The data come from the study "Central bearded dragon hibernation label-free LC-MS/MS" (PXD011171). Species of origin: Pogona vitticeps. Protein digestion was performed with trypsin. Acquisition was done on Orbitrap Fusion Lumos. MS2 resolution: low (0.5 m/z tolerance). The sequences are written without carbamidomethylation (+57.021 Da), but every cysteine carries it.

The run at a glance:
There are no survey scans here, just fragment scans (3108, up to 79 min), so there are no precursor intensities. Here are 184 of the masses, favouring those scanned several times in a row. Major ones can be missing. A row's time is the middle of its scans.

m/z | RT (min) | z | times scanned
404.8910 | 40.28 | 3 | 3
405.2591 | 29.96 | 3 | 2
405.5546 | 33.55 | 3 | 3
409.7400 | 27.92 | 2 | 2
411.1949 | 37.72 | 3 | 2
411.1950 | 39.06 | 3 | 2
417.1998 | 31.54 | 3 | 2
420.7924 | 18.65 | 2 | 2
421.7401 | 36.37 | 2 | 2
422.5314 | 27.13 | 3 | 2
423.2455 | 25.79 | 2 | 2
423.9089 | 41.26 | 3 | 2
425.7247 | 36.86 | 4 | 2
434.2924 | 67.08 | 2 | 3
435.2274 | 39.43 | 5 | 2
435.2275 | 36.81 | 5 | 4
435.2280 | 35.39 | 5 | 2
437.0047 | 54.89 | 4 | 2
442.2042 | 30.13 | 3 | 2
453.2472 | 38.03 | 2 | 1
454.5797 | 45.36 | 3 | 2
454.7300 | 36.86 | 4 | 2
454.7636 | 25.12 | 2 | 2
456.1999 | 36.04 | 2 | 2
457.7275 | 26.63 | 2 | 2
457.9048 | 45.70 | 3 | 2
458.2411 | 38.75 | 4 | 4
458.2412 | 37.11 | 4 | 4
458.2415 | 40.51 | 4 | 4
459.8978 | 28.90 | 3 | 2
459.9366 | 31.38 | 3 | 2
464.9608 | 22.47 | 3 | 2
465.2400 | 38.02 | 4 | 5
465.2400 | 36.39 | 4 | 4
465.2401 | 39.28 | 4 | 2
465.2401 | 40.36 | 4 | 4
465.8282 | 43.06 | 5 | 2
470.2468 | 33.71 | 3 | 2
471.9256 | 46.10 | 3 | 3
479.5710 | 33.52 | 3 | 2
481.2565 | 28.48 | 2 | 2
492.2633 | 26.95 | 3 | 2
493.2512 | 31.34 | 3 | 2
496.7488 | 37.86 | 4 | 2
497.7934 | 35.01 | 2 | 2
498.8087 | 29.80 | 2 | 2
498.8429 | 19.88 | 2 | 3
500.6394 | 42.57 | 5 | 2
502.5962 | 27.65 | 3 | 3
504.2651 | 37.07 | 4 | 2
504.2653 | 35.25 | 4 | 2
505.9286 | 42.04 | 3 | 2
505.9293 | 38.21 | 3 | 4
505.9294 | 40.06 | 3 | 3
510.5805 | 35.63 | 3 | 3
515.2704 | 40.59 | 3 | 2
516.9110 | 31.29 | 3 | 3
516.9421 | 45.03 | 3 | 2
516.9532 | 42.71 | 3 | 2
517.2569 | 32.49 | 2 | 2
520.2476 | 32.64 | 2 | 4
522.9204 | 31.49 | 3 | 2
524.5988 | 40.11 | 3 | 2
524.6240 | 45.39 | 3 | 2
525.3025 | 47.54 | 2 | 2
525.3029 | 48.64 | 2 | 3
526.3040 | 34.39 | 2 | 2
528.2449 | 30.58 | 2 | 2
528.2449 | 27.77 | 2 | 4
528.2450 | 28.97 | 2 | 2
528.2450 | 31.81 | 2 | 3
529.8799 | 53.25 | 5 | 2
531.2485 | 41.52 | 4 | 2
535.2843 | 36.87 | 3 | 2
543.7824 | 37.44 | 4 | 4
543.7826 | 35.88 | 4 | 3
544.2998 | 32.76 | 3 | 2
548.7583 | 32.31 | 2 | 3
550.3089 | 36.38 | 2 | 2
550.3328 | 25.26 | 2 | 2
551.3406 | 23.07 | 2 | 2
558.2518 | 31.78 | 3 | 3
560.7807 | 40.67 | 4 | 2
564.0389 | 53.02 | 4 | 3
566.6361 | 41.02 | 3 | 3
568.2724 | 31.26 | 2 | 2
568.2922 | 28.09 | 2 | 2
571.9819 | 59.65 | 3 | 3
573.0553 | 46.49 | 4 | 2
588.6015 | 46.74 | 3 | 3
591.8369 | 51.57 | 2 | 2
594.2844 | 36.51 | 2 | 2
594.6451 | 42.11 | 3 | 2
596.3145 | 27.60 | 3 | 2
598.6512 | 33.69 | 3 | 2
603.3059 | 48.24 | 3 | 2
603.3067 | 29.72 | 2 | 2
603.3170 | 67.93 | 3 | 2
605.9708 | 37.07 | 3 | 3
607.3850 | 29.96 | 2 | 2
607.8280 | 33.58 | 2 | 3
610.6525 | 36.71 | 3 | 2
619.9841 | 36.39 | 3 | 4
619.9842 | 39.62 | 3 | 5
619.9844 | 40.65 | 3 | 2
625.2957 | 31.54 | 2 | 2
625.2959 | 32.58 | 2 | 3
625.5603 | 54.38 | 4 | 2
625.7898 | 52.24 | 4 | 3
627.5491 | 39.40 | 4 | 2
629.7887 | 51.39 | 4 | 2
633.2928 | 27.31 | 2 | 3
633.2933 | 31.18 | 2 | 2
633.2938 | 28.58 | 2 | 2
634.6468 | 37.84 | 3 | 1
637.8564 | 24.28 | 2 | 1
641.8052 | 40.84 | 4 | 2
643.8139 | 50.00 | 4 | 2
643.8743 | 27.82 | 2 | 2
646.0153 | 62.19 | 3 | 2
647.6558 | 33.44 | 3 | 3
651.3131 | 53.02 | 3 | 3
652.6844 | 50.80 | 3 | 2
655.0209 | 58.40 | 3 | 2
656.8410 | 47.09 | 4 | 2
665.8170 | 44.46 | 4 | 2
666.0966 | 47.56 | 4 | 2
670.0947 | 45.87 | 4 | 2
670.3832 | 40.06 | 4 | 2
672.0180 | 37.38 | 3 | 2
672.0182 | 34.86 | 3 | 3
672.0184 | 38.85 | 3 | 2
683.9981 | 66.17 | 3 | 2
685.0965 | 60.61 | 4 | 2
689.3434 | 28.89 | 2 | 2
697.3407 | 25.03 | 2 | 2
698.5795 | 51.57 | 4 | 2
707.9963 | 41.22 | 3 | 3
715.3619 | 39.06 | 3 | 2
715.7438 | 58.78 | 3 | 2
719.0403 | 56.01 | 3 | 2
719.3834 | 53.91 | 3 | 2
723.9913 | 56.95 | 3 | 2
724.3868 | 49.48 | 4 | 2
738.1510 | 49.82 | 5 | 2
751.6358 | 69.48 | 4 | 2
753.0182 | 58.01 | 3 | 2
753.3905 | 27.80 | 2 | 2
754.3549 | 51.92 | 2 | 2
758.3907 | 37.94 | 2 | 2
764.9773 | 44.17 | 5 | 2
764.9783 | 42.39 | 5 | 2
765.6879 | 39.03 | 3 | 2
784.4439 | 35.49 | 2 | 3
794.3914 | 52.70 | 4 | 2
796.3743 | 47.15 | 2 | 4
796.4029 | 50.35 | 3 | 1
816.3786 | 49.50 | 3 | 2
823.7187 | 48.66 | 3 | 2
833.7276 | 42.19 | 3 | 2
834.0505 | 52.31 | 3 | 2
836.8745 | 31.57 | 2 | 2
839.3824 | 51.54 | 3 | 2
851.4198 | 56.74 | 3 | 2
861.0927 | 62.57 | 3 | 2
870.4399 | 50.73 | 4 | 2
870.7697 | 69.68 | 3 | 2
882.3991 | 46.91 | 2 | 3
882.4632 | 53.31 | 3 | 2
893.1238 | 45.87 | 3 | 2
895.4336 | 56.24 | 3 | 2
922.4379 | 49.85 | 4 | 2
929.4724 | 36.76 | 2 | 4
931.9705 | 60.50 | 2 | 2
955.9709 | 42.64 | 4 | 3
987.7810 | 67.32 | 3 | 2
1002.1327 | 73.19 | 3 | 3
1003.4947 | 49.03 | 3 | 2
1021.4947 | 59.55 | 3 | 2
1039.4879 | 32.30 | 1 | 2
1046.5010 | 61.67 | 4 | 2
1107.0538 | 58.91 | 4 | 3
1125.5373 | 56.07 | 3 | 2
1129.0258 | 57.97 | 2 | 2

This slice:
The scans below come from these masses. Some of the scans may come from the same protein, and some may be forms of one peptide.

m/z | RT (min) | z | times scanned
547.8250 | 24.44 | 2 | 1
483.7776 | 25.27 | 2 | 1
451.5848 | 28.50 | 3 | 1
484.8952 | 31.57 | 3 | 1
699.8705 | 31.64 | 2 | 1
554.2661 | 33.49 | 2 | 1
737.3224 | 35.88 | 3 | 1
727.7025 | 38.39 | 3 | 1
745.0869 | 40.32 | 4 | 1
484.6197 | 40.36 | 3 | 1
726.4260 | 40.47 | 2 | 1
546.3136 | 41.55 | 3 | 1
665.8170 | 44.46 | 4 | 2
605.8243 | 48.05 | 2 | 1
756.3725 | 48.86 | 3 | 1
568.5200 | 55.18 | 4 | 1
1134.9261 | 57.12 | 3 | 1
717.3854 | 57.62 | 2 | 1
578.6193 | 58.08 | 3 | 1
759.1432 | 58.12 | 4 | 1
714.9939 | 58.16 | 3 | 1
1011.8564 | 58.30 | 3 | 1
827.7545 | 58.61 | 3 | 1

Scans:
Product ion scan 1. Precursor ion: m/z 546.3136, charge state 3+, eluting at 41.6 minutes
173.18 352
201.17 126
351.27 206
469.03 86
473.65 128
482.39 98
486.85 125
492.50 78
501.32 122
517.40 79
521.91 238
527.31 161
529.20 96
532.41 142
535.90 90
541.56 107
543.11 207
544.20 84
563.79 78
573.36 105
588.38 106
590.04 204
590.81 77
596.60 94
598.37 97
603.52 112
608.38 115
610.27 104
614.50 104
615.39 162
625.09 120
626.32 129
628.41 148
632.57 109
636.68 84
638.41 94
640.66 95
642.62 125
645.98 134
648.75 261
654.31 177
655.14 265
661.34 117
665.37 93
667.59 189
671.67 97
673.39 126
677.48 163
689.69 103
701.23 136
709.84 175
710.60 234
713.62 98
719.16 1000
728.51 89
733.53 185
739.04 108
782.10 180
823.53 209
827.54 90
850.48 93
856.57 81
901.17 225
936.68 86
Peptide candidates: {"SLEELELPKHSKVK": "near certain"}
Matched peaks:
a2 173.18
b2 201.17
y8^2 469.03
y13^3 517.40
y10^2 590.04
y5 598.37
b11^2 632.57
y11^2 654.31
b6 701.23
y12^2 719.16
y7 823.53
y8 936.68

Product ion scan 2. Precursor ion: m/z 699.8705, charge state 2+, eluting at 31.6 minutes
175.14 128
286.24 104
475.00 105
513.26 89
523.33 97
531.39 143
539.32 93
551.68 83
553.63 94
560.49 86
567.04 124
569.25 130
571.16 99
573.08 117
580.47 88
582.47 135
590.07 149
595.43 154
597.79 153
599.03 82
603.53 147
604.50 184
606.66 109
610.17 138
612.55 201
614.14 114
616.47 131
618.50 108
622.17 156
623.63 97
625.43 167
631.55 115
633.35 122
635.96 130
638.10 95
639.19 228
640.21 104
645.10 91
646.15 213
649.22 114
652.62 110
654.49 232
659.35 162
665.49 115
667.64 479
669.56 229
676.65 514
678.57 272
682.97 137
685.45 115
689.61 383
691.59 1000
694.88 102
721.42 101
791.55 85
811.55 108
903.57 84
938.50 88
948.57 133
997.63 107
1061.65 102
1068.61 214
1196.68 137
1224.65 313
Peptide candidates: {"NAQAARQAHLYR": "near certain"}
Matched peaks:
y1 175.14
a3 286.24
y5 659.35
b8 811.55
b9 948.57
b10 1061.65
y9-NH3 1068.61
y10-NH3 or a11 1196.68
b11 1224.65

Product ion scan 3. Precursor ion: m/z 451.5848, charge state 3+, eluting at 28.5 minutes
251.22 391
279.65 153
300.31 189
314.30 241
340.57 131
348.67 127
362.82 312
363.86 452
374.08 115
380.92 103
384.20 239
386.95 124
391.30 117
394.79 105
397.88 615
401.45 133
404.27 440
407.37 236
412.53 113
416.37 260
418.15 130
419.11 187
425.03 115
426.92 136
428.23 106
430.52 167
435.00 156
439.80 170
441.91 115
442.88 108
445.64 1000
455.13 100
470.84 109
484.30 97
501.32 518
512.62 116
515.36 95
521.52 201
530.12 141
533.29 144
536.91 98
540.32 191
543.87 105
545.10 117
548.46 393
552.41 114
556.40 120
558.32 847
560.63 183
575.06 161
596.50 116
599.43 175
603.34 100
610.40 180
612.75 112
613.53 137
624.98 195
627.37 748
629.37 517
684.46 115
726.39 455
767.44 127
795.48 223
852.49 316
Peptide candidates: {"KGRDVAPAGPGATR": "near certain"}
Matched peaks:
y5^2 251.22
b6^2 or a3 314.30
b7^2 362.82
y8^2 363.86
y4 404.27
b9^2 426.92
parent-H2O^3 445.64
y5-NH3 484.30
y5 501.32
y6-H2O 540.32
b5 556.40
y6 558.32
a6 599.43
b6-NH3 610.40
b6 627.37
y7 629.37
y8 726.39
b8 795.48
b9 852.49

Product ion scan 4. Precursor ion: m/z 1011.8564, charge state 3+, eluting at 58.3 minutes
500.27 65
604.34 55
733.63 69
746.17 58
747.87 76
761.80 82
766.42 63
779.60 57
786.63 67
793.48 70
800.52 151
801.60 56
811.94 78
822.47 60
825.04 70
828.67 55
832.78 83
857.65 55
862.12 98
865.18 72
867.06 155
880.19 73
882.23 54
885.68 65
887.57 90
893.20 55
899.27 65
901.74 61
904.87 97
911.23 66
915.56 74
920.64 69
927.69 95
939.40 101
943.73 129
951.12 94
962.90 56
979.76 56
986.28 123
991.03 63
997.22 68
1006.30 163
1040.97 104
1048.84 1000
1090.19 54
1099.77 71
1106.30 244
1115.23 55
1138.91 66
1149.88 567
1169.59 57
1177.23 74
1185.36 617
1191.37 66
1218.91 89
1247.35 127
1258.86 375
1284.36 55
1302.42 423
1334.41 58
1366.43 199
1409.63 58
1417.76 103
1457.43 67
Peptide candidates: {"EATESFASDPITYRPVAVALDTKGPEIR": "near certain"}
Matched peaks:
b5-H2O 500.27
y14^2 733.63
y7 800.52
y7 isotope 801.60
y16^2 893.20
y8 915.56
y17^2 943.73
parent-H2O^3 1006.30
y19^2 1048.84
y10 1099.77
y20^2 1106.30
y21^2 1149.88
y22^2 1185.36
y23^2 1258.86
y24^2 1302.42

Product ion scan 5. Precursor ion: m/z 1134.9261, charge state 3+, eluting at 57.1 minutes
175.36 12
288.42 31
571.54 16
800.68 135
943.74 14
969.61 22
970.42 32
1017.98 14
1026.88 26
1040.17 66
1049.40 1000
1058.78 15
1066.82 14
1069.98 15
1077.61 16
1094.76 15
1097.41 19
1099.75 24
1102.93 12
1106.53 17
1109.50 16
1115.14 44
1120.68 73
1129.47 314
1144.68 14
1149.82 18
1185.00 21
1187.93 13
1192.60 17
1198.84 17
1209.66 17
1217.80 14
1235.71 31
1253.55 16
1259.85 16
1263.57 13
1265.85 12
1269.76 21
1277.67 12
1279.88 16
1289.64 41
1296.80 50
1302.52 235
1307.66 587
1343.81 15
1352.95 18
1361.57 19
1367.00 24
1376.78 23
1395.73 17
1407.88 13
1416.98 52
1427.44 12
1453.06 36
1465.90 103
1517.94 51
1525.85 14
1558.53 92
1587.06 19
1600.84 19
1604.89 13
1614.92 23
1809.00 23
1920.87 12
Peptide candidates: {"NVREATESFASDPITYRPVAVALDTKGPEIR": "near certain"}
Matched peaks:
y2 288.42
y7 800.68
b17^2 969.61
y10 1099.75
b23-H2O^2 1235.71
y12 1269.76
b12-H2O 1289.64
b24^2 or y24^2 1302.52
b12 1307.66
y25^2 1367.00
a13 1376.78
b26^2 1416.98
y27^2 1453.06
y14 1465.90
b14 1517.94
b29^2 1558.53
b30^2 1614.92

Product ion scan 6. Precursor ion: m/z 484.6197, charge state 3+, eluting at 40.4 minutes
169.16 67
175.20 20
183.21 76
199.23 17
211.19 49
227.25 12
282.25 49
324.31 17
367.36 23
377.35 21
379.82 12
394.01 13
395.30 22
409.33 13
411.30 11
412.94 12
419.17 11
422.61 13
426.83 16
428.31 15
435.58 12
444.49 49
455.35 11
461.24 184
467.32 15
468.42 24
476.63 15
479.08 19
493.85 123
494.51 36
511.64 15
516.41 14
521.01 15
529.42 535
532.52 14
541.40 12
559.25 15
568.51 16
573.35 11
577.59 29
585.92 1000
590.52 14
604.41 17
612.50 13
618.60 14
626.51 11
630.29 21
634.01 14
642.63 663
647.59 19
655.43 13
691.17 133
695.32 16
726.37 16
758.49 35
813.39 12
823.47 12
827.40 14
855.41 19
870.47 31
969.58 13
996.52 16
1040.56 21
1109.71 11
Peptide candidates: {"APIIAVTRNAQAAR": "near certain"}
Matched peaks:
b2 169.16
b3 282.25
a4 367.36
b4-H2O 377.35
b4 395.30
y8^2 444.49
y13^3 461.24
y9^2 493.85
y10^2 529.42
y11^2 585.92
y6 630.29
y12^2 642.63
y13^2 691.17
y8-NH3 870.47
y10-NH3 1040.56

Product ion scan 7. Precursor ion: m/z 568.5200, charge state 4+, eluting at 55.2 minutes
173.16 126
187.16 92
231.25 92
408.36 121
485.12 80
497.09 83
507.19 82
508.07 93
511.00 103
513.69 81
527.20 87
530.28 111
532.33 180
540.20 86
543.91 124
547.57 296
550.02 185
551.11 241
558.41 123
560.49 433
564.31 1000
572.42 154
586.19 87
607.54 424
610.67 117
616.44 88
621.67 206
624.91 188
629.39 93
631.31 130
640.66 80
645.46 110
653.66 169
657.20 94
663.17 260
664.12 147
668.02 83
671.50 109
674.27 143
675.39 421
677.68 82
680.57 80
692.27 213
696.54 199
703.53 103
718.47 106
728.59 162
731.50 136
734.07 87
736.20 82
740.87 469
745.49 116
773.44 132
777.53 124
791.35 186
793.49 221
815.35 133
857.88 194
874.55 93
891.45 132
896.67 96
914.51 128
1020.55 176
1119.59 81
Peptide candidates: {"EKGDDFVMTEVENGGMLGSKK": "near certain"}
Matched peaks:
y10^2 511.00
b5-H2O 527.20
y5 532.33
y11^2 560.49
parent-H2O^4 564.31
y12^2 624.91
b6-H2O 674.27
y13^2 675.39
b6 692.27
y14^2 740.87
y8 777.53
b7 791.35
y9 891.45
y10 1020.55
y11 1119.59

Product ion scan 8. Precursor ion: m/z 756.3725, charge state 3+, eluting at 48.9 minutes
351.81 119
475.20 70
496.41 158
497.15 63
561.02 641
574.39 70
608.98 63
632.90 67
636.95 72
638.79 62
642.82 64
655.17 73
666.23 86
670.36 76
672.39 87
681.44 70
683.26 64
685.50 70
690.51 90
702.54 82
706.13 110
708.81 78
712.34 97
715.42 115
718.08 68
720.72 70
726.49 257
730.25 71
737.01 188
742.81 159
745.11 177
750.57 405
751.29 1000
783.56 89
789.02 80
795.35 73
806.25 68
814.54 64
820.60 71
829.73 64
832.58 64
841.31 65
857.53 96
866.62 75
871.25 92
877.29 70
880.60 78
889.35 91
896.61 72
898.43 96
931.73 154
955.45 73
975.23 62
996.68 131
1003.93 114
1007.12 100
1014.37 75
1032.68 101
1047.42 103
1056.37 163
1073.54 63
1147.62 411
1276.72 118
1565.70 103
Peptide candidates: unassigned

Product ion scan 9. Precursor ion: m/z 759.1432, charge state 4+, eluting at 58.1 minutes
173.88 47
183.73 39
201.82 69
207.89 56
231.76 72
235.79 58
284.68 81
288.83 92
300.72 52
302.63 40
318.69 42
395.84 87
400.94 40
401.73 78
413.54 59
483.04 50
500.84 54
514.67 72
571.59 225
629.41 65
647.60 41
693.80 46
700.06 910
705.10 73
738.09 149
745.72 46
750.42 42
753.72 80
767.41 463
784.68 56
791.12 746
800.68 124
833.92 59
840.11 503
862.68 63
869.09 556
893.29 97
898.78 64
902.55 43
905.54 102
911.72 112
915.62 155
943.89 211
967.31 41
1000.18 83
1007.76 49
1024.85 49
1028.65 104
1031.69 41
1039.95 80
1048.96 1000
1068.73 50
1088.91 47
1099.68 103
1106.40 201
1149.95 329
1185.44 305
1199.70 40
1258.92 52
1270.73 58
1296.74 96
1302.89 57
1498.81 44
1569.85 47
The same neutral mass as scan 4, in a different charge state and at about the same time. Recurring here: that scan's y10, y16^2, y17^2, y19^2, y20^2, y21^2, y22^2 and y23^2.
Peptide candidates: {"EATESFASDPITYRPVAVALDTKGPEIR": "near certain"}
Matched peaks:
y7^2 400.94
y5 571.59
y20^3 738.09
y7 800.68
y16^2 893.29
y25^3 911.72
y8 915.62
y17^2 943.89
y18^2 1000.18
y9 1028.65
y19-H2O^2 1039.95
y19^2 1048.96
y10 1099.68
y20^2 1106.40
y21^2 1149.95
y22^2 1185.44
y23^2 1258.92

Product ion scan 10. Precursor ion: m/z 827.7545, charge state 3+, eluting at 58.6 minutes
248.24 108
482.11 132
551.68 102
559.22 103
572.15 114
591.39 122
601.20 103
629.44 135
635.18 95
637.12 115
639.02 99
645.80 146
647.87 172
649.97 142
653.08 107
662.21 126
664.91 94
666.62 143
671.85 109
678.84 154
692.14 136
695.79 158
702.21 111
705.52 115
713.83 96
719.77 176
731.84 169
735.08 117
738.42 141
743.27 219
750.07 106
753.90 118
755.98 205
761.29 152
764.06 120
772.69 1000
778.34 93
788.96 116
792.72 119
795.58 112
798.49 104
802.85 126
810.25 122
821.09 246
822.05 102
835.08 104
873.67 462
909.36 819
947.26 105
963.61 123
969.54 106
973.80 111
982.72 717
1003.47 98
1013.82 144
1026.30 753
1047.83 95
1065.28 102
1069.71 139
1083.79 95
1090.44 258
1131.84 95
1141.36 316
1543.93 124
Compared with scan 9, this peptide measures about 552.30 Da lighter. Shifted by that mass, divided by the ion's charge: scan 9's y7 to 248.24 (y2 here), y19^2 to 772.69 (y14^2 here), y21^2 to 873.67 (y16^2 here), y22^2 to 909.36 (y17^2 here), y23^2 to 982.72 (y18^2 here).
Peptide candidates: {"EATESFASDPITYRPVAVALDTK": "very likely"}
Matched peaks:
y2 248.24
y6-NH3 629.44
y21^3 761.29
y14^2 772.69
y8-H2O 798.49
y16^2 873.67
y17^2 909.36
y18^2 982.72
b19^2 1003.47
y19^2 1026.30
y10 1069.71
y20^2 1090.44
y21^2 1141.36
y14 1543.93

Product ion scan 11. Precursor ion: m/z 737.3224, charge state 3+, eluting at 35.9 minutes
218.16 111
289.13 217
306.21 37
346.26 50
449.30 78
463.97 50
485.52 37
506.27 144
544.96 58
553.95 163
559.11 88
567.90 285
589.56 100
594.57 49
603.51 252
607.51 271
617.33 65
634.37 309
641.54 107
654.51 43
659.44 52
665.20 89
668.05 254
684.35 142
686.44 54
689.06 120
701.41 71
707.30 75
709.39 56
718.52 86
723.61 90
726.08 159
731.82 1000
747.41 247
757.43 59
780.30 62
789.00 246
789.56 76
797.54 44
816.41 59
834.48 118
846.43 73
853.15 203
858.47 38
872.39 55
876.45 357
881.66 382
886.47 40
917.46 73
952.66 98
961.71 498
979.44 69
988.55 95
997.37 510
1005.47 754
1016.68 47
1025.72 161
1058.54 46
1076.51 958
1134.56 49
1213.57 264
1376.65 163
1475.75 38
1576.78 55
Peptide candidates: {"CGACGKTVYHAEEIQCNGR": "near certain"}
Matched peaks:
b2 218.16
b3 289.13
y3 346.26
b4 449.30
y4 506.27
b10-H2O^2 or b10-NH3^2 559.11
b10^2 567.90
b11^2 603.51
y10^2 607.51
y5 or b6 634.37
y16^3 641.54
y17^3 665.20
b12^2 668.05
y18^3 684.35
y11^2 689.06
a7 707.30
b13-H2O^2 723.61
y6 747.41
b14^2 or y13^2 789.00
b8-H2O 816.41
b8 834.48
y14^2 or b15^2 853.15
y7-H2O 858.47
y7 876.45
y15^2 881.66
y16-H2O^2 952.66
y16^2 961.71
b9-H2O 979.44
y17^2 or b9 997.37
y8 1005.47
y18-H2O^2 1016.68
y18^2 1025.72
y9-H2O 1058.54
y9 1076.51
b10 1134.56
y10 1213.57
y11 1376.65
y12 1475.75

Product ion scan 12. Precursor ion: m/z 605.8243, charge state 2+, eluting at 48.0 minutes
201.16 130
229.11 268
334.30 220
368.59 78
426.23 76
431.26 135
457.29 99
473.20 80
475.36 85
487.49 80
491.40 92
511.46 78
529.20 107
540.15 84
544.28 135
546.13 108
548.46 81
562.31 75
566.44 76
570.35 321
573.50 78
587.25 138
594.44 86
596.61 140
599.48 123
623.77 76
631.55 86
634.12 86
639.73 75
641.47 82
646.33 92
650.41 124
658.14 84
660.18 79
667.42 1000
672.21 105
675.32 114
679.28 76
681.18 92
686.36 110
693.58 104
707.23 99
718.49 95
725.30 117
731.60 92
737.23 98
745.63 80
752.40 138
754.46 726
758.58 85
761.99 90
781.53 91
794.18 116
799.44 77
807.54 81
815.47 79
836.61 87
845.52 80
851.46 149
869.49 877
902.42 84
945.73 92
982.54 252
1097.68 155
Peptide candidates: {"LDIDSPPINAR": "near certain"}
Matched peaks:
a2 201.16
b2 229.11
y6^2 334.30
b4 457.29
y4 473.20
b5 544.28
y5 570.35
b6 641.47
y6-NH3 650.41
y6 667.42
y7 754.46
b8 851.46
y8 869.49
y9 982.54
y10 1097.68

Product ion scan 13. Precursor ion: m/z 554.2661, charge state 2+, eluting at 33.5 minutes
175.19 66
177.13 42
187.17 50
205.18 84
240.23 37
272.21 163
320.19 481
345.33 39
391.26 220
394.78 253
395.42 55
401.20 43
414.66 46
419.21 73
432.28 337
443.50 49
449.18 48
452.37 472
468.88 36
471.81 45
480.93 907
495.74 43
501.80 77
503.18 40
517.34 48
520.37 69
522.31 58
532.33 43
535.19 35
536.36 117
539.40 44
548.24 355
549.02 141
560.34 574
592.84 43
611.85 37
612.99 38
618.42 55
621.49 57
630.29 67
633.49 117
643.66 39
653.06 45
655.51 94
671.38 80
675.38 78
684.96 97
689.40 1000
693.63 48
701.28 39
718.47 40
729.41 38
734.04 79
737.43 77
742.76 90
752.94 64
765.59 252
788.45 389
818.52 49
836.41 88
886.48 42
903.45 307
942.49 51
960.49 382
Peptide candidates: {"FGDVEKCPR": "near certain"}
Matched peaks:
y1 175.19
a2 177.13
b2-H2O 187.17
b2 205.18
y2 272.21
b3 320.19
a4 391.26
y6^2 394.78
b4-H2O 401.20
b4 419.21
y3 432.28
y7^2 452.37
y8^2 480.93
b5 548.24
y4 560.34
y5-H2O 671.38
y5 689.40
y6 788.45
b7 836.41
y7-NH3 886.48
y7 903.45
y8-H2O 942.49
y8 960.49

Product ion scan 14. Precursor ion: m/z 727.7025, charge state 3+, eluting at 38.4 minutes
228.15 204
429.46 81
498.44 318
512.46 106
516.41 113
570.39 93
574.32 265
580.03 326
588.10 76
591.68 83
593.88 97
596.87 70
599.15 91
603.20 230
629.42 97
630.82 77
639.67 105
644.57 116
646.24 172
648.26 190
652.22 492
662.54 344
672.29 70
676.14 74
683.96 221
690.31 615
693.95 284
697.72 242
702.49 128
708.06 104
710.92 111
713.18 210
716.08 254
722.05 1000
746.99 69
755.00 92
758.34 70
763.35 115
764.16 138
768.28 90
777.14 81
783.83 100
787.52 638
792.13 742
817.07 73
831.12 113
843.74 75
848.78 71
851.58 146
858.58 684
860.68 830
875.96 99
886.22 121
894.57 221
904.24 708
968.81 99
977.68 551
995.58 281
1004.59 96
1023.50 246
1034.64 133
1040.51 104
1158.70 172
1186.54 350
Peptide candidates: {"LNFSHGTHEYHAGTIKNVR": "near certain"}
Matched peaks:
b2 228.15
y9^2 498.44
b9^2 512.46
y4 516.41
y15^3 574.32
y10^2 580.03
b10^2 593.88
y16^3 603.20
y5 629.42
y11^2 644.57
y17^3 652.22
b11^2 662.54
y18^3 690.31
b12^2 697.72
y12^2 713.18
parent-H2O^3 722.05
y13^2 763.35
b14^2 777.14
y7 787.52
y14^2 792.13
y15-H2O^2 851.58
y8 858.58
y15^2 860.68
b8 894.57
y16^2 904.24
y17^2 977.68
y9 995.58
b9 1023.50
y18^2 1034.64
y10 1158.70
b10 1186.54

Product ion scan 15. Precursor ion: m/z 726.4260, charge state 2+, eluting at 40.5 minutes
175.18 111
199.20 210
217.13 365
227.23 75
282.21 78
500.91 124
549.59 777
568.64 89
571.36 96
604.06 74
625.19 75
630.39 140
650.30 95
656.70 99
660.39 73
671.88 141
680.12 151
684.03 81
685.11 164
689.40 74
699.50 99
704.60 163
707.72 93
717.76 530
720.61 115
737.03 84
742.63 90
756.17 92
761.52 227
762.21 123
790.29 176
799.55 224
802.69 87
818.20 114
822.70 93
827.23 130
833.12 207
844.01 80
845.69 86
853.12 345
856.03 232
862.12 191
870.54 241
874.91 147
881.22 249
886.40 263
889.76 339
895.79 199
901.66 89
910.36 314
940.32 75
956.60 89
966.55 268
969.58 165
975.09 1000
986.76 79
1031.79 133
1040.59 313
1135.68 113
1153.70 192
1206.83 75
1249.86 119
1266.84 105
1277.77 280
Peptide candidates: {"APIIAVTRNAQAAR": "very likely"}
Matched peaks:
y1 175.18
b3 282.21
b12^2 604.06
y6 630.39
parent-H2O^2 717.76
b8 822.70
y8-NH3 870.54
y9-NH3 969.58
y9 986.76
y10-NH3 1040.59
b11 1135.68
y11-NH3 1153.70
b12 1206.83
b13 1277.77

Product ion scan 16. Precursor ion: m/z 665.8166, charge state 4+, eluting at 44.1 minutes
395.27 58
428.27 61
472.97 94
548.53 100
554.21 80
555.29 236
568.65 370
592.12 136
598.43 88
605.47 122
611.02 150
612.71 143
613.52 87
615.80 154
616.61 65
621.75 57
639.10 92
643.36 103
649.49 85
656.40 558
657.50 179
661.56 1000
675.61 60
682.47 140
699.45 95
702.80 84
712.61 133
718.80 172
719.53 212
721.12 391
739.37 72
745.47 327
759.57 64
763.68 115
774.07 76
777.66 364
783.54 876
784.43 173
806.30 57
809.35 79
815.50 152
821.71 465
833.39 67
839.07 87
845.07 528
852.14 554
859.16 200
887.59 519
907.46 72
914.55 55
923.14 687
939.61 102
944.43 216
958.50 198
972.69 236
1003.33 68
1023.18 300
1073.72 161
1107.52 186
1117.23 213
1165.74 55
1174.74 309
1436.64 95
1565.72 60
Peptide candidates: {"KALDSTTVAAHESEIYCKTCYGR": "near certain"}
Matched peaks:
y3 395.27
b4 428.27
y7^2 472.97
b11^2 548.53
y8^2 554.21
y4 555.29
y13^3 568.65
y14^3 592.12
b6-H2O 598.43
y9^2 611.02
b12^2 612.71
y15^3 615.80
y5 or b13^2 656.40
parent-H2O^4 661.56
y10^2 675.61
y17^3 682.47
b7-H2O 699.45
b19^3 702.80
y11^2 718.80
b14^2 721.12
y19^3 745.47
b15^2 777.66
y12^2 783.54
y6 784.43
y22^3 845.07
y13^2 852.14
b16^2 859.16
y14^2 or b9 887.59
y15^2 923.14
y7 944.43
b10 958.50
y16^2 972.69
b18^2 1003.33
y17^2 1023.18
y18^2 1073.72
y8 1107.52
y19^2 1117.23
y20-H2O^2 1165.74
y20^2 1174.74
y11 1436.64
y12 1565.72

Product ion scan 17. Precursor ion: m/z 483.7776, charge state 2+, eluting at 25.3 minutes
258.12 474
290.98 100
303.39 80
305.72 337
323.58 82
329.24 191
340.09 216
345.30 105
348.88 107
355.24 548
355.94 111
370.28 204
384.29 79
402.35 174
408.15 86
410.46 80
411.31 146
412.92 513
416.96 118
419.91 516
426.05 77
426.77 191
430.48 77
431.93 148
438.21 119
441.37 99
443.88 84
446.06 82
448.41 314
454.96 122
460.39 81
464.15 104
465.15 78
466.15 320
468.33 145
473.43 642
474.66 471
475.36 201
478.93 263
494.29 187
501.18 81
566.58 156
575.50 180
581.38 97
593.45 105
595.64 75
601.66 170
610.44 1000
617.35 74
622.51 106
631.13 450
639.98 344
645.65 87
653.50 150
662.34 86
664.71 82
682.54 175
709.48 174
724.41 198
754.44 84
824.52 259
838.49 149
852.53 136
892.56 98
Peptide candidates: {"AADVHAVRK": "near certain"}
Matched peaks:
b3 258.12
y2 303.39
y5^2 305.72
y6^2 355.24
y3-H2O 384.29
y3 402.35
y7^2 412.92
y8^2 448.41
y4 473.43
b5 494.29
y5 610.44
y6 709.48
y7 824.52

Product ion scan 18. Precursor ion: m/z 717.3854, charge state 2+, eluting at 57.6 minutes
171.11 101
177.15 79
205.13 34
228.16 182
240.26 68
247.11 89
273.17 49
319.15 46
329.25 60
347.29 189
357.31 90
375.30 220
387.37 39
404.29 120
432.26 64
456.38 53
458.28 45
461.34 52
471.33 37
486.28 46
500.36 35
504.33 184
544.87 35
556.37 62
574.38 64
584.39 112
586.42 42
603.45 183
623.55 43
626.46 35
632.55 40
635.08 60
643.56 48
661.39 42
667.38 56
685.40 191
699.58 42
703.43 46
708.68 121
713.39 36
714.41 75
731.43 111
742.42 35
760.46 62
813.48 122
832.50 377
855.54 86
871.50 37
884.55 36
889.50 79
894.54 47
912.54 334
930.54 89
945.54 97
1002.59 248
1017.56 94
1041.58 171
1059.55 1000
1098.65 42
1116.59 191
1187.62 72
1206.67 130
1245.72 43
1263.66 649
Peptide candidates: {"GIGFGGLTQVEKVE": "near certain"}
Matched peaks:
b2 171.11
b3 228.16
y2 247.11
a4 347.29
b4-H2O or y3-H2O 357.31
y3 or b4 375.30
a5 404.29
b5 432.26
a6 461.34
b6-H2O 471.33
y4-H2O 486.28
y4 504.33
a7 574.38
b7-H2O 584.39
y5-NH3 586.42
y5 603.45
y12^2 632.55
b8-H2O 685.40
b8 703.43
parent-H2O^2 708.68
y6-H2O 713.39
y6-NH3 714.41
y6 731.43
b9-H2O 813.48
y7 832.50
b10-H2O 912.54
b10 930.54
y8 945.54
y9 1002.59
b11-H2O or y10-H2O 1041.58
y10 1059.55
b12 1187.62
y11 1206.67
y12-H2O 1245.72
y12 1263.66

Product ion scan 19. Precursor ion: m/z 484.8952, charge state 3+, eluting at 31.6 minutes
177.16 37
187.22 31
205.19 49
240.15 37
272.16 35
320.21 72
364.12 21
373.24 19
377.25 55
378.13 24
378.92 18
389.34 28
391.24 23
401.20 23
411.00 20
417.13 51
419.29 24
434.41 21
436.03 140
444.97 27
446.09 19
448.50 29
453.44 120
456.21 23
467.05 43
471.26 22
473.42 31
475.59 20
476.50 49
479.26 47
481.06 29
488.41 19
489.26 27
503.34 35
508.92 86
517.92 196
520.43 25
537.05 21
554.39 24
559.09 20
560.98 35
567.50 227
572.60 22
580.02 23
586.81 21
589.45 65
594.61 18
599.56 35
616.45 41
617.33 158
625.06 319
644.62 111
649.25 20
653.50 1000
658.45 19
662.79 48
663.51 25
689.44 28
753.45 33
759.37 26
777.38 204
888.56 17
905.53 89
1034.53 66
Against scan 13, this peptide measures about 345.15 Da heavier. Shared peaks include scan 13's b2, b3 and b4. Shifted by that mass, divided by the ion's charge: scan 13's y2 to 617.33 (y5 here), y3 to 777.38 (y6 here), y4 to 905.53 (y7 here), y5 to 1034.53 (y8 here), y6^2 to 567.50 (y9^2 here).
Peptide candidates: {"FGDVEKCPRCGK": "near certain"}
Matched peaks:
a2 177.16
b2 205.19
b3 320.21
y6^2 389.34
b4-H2O 401.20
b4 419.29
y11^3 436.03
y7^2 453.44
y4-NH3 503.34
y8-H2O^2 508.92
y8^2 517.92
y9^2 567.50
y5 617.33
y10^2 625.06
y11-H2O^2 or b11-H2O^2 644.62
y11^2 653.50
y6 777.38
y7 905.53
y8 1034.53

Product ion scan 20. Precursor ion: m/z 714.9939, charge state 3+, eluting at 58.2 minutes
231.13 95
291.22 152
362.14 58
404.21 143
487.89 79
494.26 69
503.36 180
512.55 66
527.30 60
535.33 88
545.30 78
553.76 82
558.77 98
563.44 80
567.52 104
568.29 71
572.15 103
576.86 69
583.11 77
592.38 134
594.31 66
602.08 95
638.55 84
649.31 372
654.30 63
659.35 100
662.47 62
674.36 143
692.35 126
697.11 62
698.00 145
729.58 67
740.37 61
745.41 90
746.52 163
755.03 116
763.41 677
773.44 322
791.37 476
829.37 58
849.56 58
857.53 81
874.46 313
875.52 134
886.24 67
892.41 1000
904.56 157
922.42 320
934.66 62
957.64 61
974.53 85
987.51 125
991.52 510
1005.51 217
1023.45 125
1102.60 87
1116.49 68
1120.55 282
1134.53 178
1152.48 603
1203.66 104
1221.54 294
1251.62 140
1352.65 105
Relative to scan 7, this peptide measures about 128.09 Da lighter. Recurring here: that scan's b6 and b7. Shifted by that mass: scan 7's y5 to 404.21 (y4 here), y8 to 649.31 (y7 here), y9 to 763.41 (y8 here), y10 to 892.41 (y9 here), y11 to 991.52 (y10 here).
Peptide candidates: {"EKGDDFVMTEVENGGMLGSK": "near certain"}
Matched peaks:
y3 291.22
y4 404.21
b5-H2O 527.30
y5 535.33
b5 545.30
b10^2 576.86
y6 592.38
y7 649.31
b6-H2O 674.36
b6 692.35
y8-H2O 745.41
y8 763.41
b7-H2O 773.44
b7 791.37
y16^2 857.53
y9-H2O 874.46
y9-H2O isotope 875.52
y9 892.41
b8 922.42
y18-H2O^2 934.66
y10 991.52
b9-H2O 1005.51
b9 1023.45
y11 1120.55
b10-H2O 1134.53
b10 1152.48
y12 1221.54
b11 1251.62
y13 1352.65

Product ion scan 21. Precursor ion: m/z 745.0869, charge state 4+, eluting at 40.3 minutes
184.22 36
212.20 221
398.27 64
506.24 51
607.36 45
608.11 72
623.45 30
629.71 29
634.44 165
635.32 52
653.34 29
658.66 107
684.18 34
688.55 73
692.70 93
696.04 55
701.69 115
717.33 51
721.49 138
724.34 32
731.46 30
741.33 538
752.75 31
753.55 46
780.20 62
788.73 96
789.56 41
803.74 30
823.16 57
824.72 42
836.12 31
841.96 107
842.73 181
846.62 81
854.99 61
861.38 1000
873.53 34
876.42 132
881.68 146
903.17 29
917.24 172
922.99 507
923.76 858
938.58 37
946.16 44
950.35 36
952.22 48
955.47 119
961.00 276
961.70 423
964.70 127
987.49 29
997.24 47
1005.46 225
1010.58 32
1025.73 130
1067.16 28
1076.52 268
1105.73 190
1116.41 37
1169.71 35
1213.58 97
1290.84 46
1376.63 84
Relative to scan 11, the neutral mass is about 767.37 Da heavier. Recurring here: that scan's y8, y9, y10, y10^2, y11, y15^2, y16^2 and y18^2.
Peptide candidates: {"PNWGGGAKCGACGKTVYHAEEIQCNGR": "near certain"}
Matched peaks:
a2 184.22
b2 212.20
b3 398.27
y4 506.24
y10^2 607.36
y5 634.44
y5 isotope 635.32
b19^3 658.66
b14^2 or b20^3 701.69
y13^2 788.73
y23^3 841.96
y7 876.42
y15^2 881.68
y25^3 922.99
y26^3 961.00
y16^2 961.70
y17^2 997.24
y8 1005.46
y18^2 1025.73
y9 1076.52
y19^2 1105.73
y20^2 1169.71
y10 1213.58
y24^2 1290.84
y11 1376.63

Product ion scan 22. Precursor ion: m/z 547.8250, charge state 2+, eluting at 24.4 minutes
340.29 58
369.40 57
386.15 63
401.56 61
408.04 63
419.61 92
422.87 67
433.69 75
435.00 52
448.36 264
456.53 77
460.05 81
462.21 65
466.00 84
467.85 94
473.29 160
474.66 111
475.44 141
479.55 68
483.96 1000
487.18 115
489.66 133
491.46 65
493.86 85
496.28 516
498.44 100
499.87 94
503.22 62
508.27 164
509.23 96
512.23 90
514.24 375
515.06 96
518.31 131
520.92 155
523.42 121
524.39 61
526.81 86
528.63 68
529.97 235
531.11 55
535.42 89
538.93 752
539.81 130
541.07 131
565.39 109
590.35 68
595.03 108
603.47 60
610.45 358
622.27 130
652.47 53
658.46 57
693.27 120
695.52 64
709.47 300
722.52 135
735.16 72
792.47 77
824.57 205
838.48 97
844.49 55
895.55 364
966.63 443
Against scan 17, this peptide measures about 128.09 Da heavier. The peaks in common include scan 17's y4, y5, y6, y7 and y8^2. Moved by the same mass: scan 17's b3 to 386.15 (b4 here), b5 to 622.27 (b6 here).
Peptide candidates: {"KAADVHAVRK": "near certain"}
Matched peaks:
b4-NH3 369.40
b4 386.15
y8^2 448.36
y4 473.29
y9^2 483.96
parent-H2O^2 538.93
y5 610.45
b6 622.27
b7 693.27
y6 709.47
b8 792.47
y7 824.57
y8 895.55
y9 966.63

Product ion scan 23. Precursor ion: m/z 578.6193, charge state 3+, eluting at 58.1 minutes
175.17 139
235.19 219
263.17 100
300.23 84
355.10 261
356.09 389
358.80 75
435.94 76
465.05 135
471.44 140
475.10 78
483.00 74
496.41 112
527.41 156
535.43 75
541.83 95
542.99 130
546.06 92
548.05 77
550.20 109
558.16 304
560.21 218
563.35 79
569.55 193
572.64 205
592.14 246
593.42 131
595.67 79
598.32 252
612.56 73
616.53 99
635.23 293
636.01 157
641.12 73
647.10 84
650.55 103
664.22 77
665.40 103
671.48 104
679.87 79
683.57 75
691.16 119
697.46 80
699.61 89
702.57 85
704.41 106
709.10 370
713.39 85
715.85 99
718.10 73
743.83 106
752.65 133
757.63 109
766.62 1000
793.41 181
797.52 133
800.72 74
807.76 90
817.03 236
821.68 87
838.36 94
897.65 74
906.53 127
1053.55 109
Peptide candidates: {"TTDFSEFLSIKGCTK": "near certain"}
Matched peaks:
a2 175.17
b4 or y4 465.05
b8^2 471.44
y9^2 527.41
parent-H2O^3 572.64
y10^2 592.14
y5 593.42
y11^2 or b11^2 635.23
y12^2 709.10
b13^2 743.83
y13^2 766.62
y7 793.41
y14^2 817.03
y8 906.53
y9 1053.55

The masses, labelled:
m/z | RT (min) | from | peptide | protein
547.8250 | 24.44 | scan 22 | KAADVHAVRK | PKM
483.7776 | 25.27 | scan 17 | AADVHAVRK | PKM
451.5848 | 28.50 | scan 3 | KGRDVAPAGPGATR | PBXIP1
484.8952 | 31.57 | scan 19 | FGDVEKCPRCGK | CSRP3
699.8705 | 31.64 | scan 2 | NAQAARQAHLYR | PKM
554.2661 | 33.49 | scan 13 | FGDVEKCPR | CSRP3
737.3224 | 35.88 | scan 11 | CGACGKTVYHAEEIQCNGR | CSRP3
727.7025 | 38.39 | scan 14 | LNFSHGTHEYHAGTIKNVR | PKM
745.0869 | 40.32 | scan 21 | PNWGGGAKCGACGKTVYHAEEIQCNGR | CSRP3
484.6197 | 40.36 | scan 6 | APIIAVTRNAQAAR | PKM
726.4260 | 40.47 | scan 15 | APIIAVTRNAQAAR | PKM
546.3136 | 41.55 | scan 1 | SLEELELPKHSKVK | PHKB
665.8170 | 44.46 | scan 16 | KALDSTTVAAHESEIYCKTCYGR | CSRP3
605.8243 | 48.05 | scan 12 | LDIDSPPINAR | PKM
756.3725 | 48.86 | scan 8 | unlabelled | -
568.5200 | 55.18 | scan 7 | EKGDDFVMTEVENGGMLGSKK | PKM
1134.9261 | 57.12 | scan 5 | NVREATESFASDPITYRPVAVALDTKGPEIR | PKM
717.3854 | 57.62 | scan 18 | GIGFGGLTQVEKVE | CSRP3
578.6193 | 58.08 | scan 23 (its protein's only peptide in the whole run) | TTDFSEFLSIKGCTK | ITGB1BP2 (rests on one peptide)
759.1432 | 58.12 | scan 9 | EATESFASDPITYRPVAVALDTKGPEIR | PKM
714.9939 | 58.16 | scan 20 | EKGDDFVMTEVENGGMLGSK | PKM
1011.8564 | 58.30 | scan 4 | EATESFASDPITYRPVAVALDTKGPEIR | PKM
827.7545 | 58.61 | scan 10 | EATESFASDPITYRPVAVALDTK | PKM

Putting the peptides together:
- Scans 2, 4, 5, 6, 7, 9, 10, 12, 14, 15, 17, 20 and 22: 11 peptides of Pyruvate kinase (PKM, A0ABM5EXZ5). These scans cover residues 71-81, 112-158, 225-245, 285-294 and 486-505 of its 569 residues.
- Scans 11, 13, 16, 18, 19 and 21: 6 peptides of Cysteine and glycine-rich protein 3 (CSRP3, A0A6J0SQ70). These scans cover residues 2-28, 42-64, 115-126 and 181-194 of its 194 residues.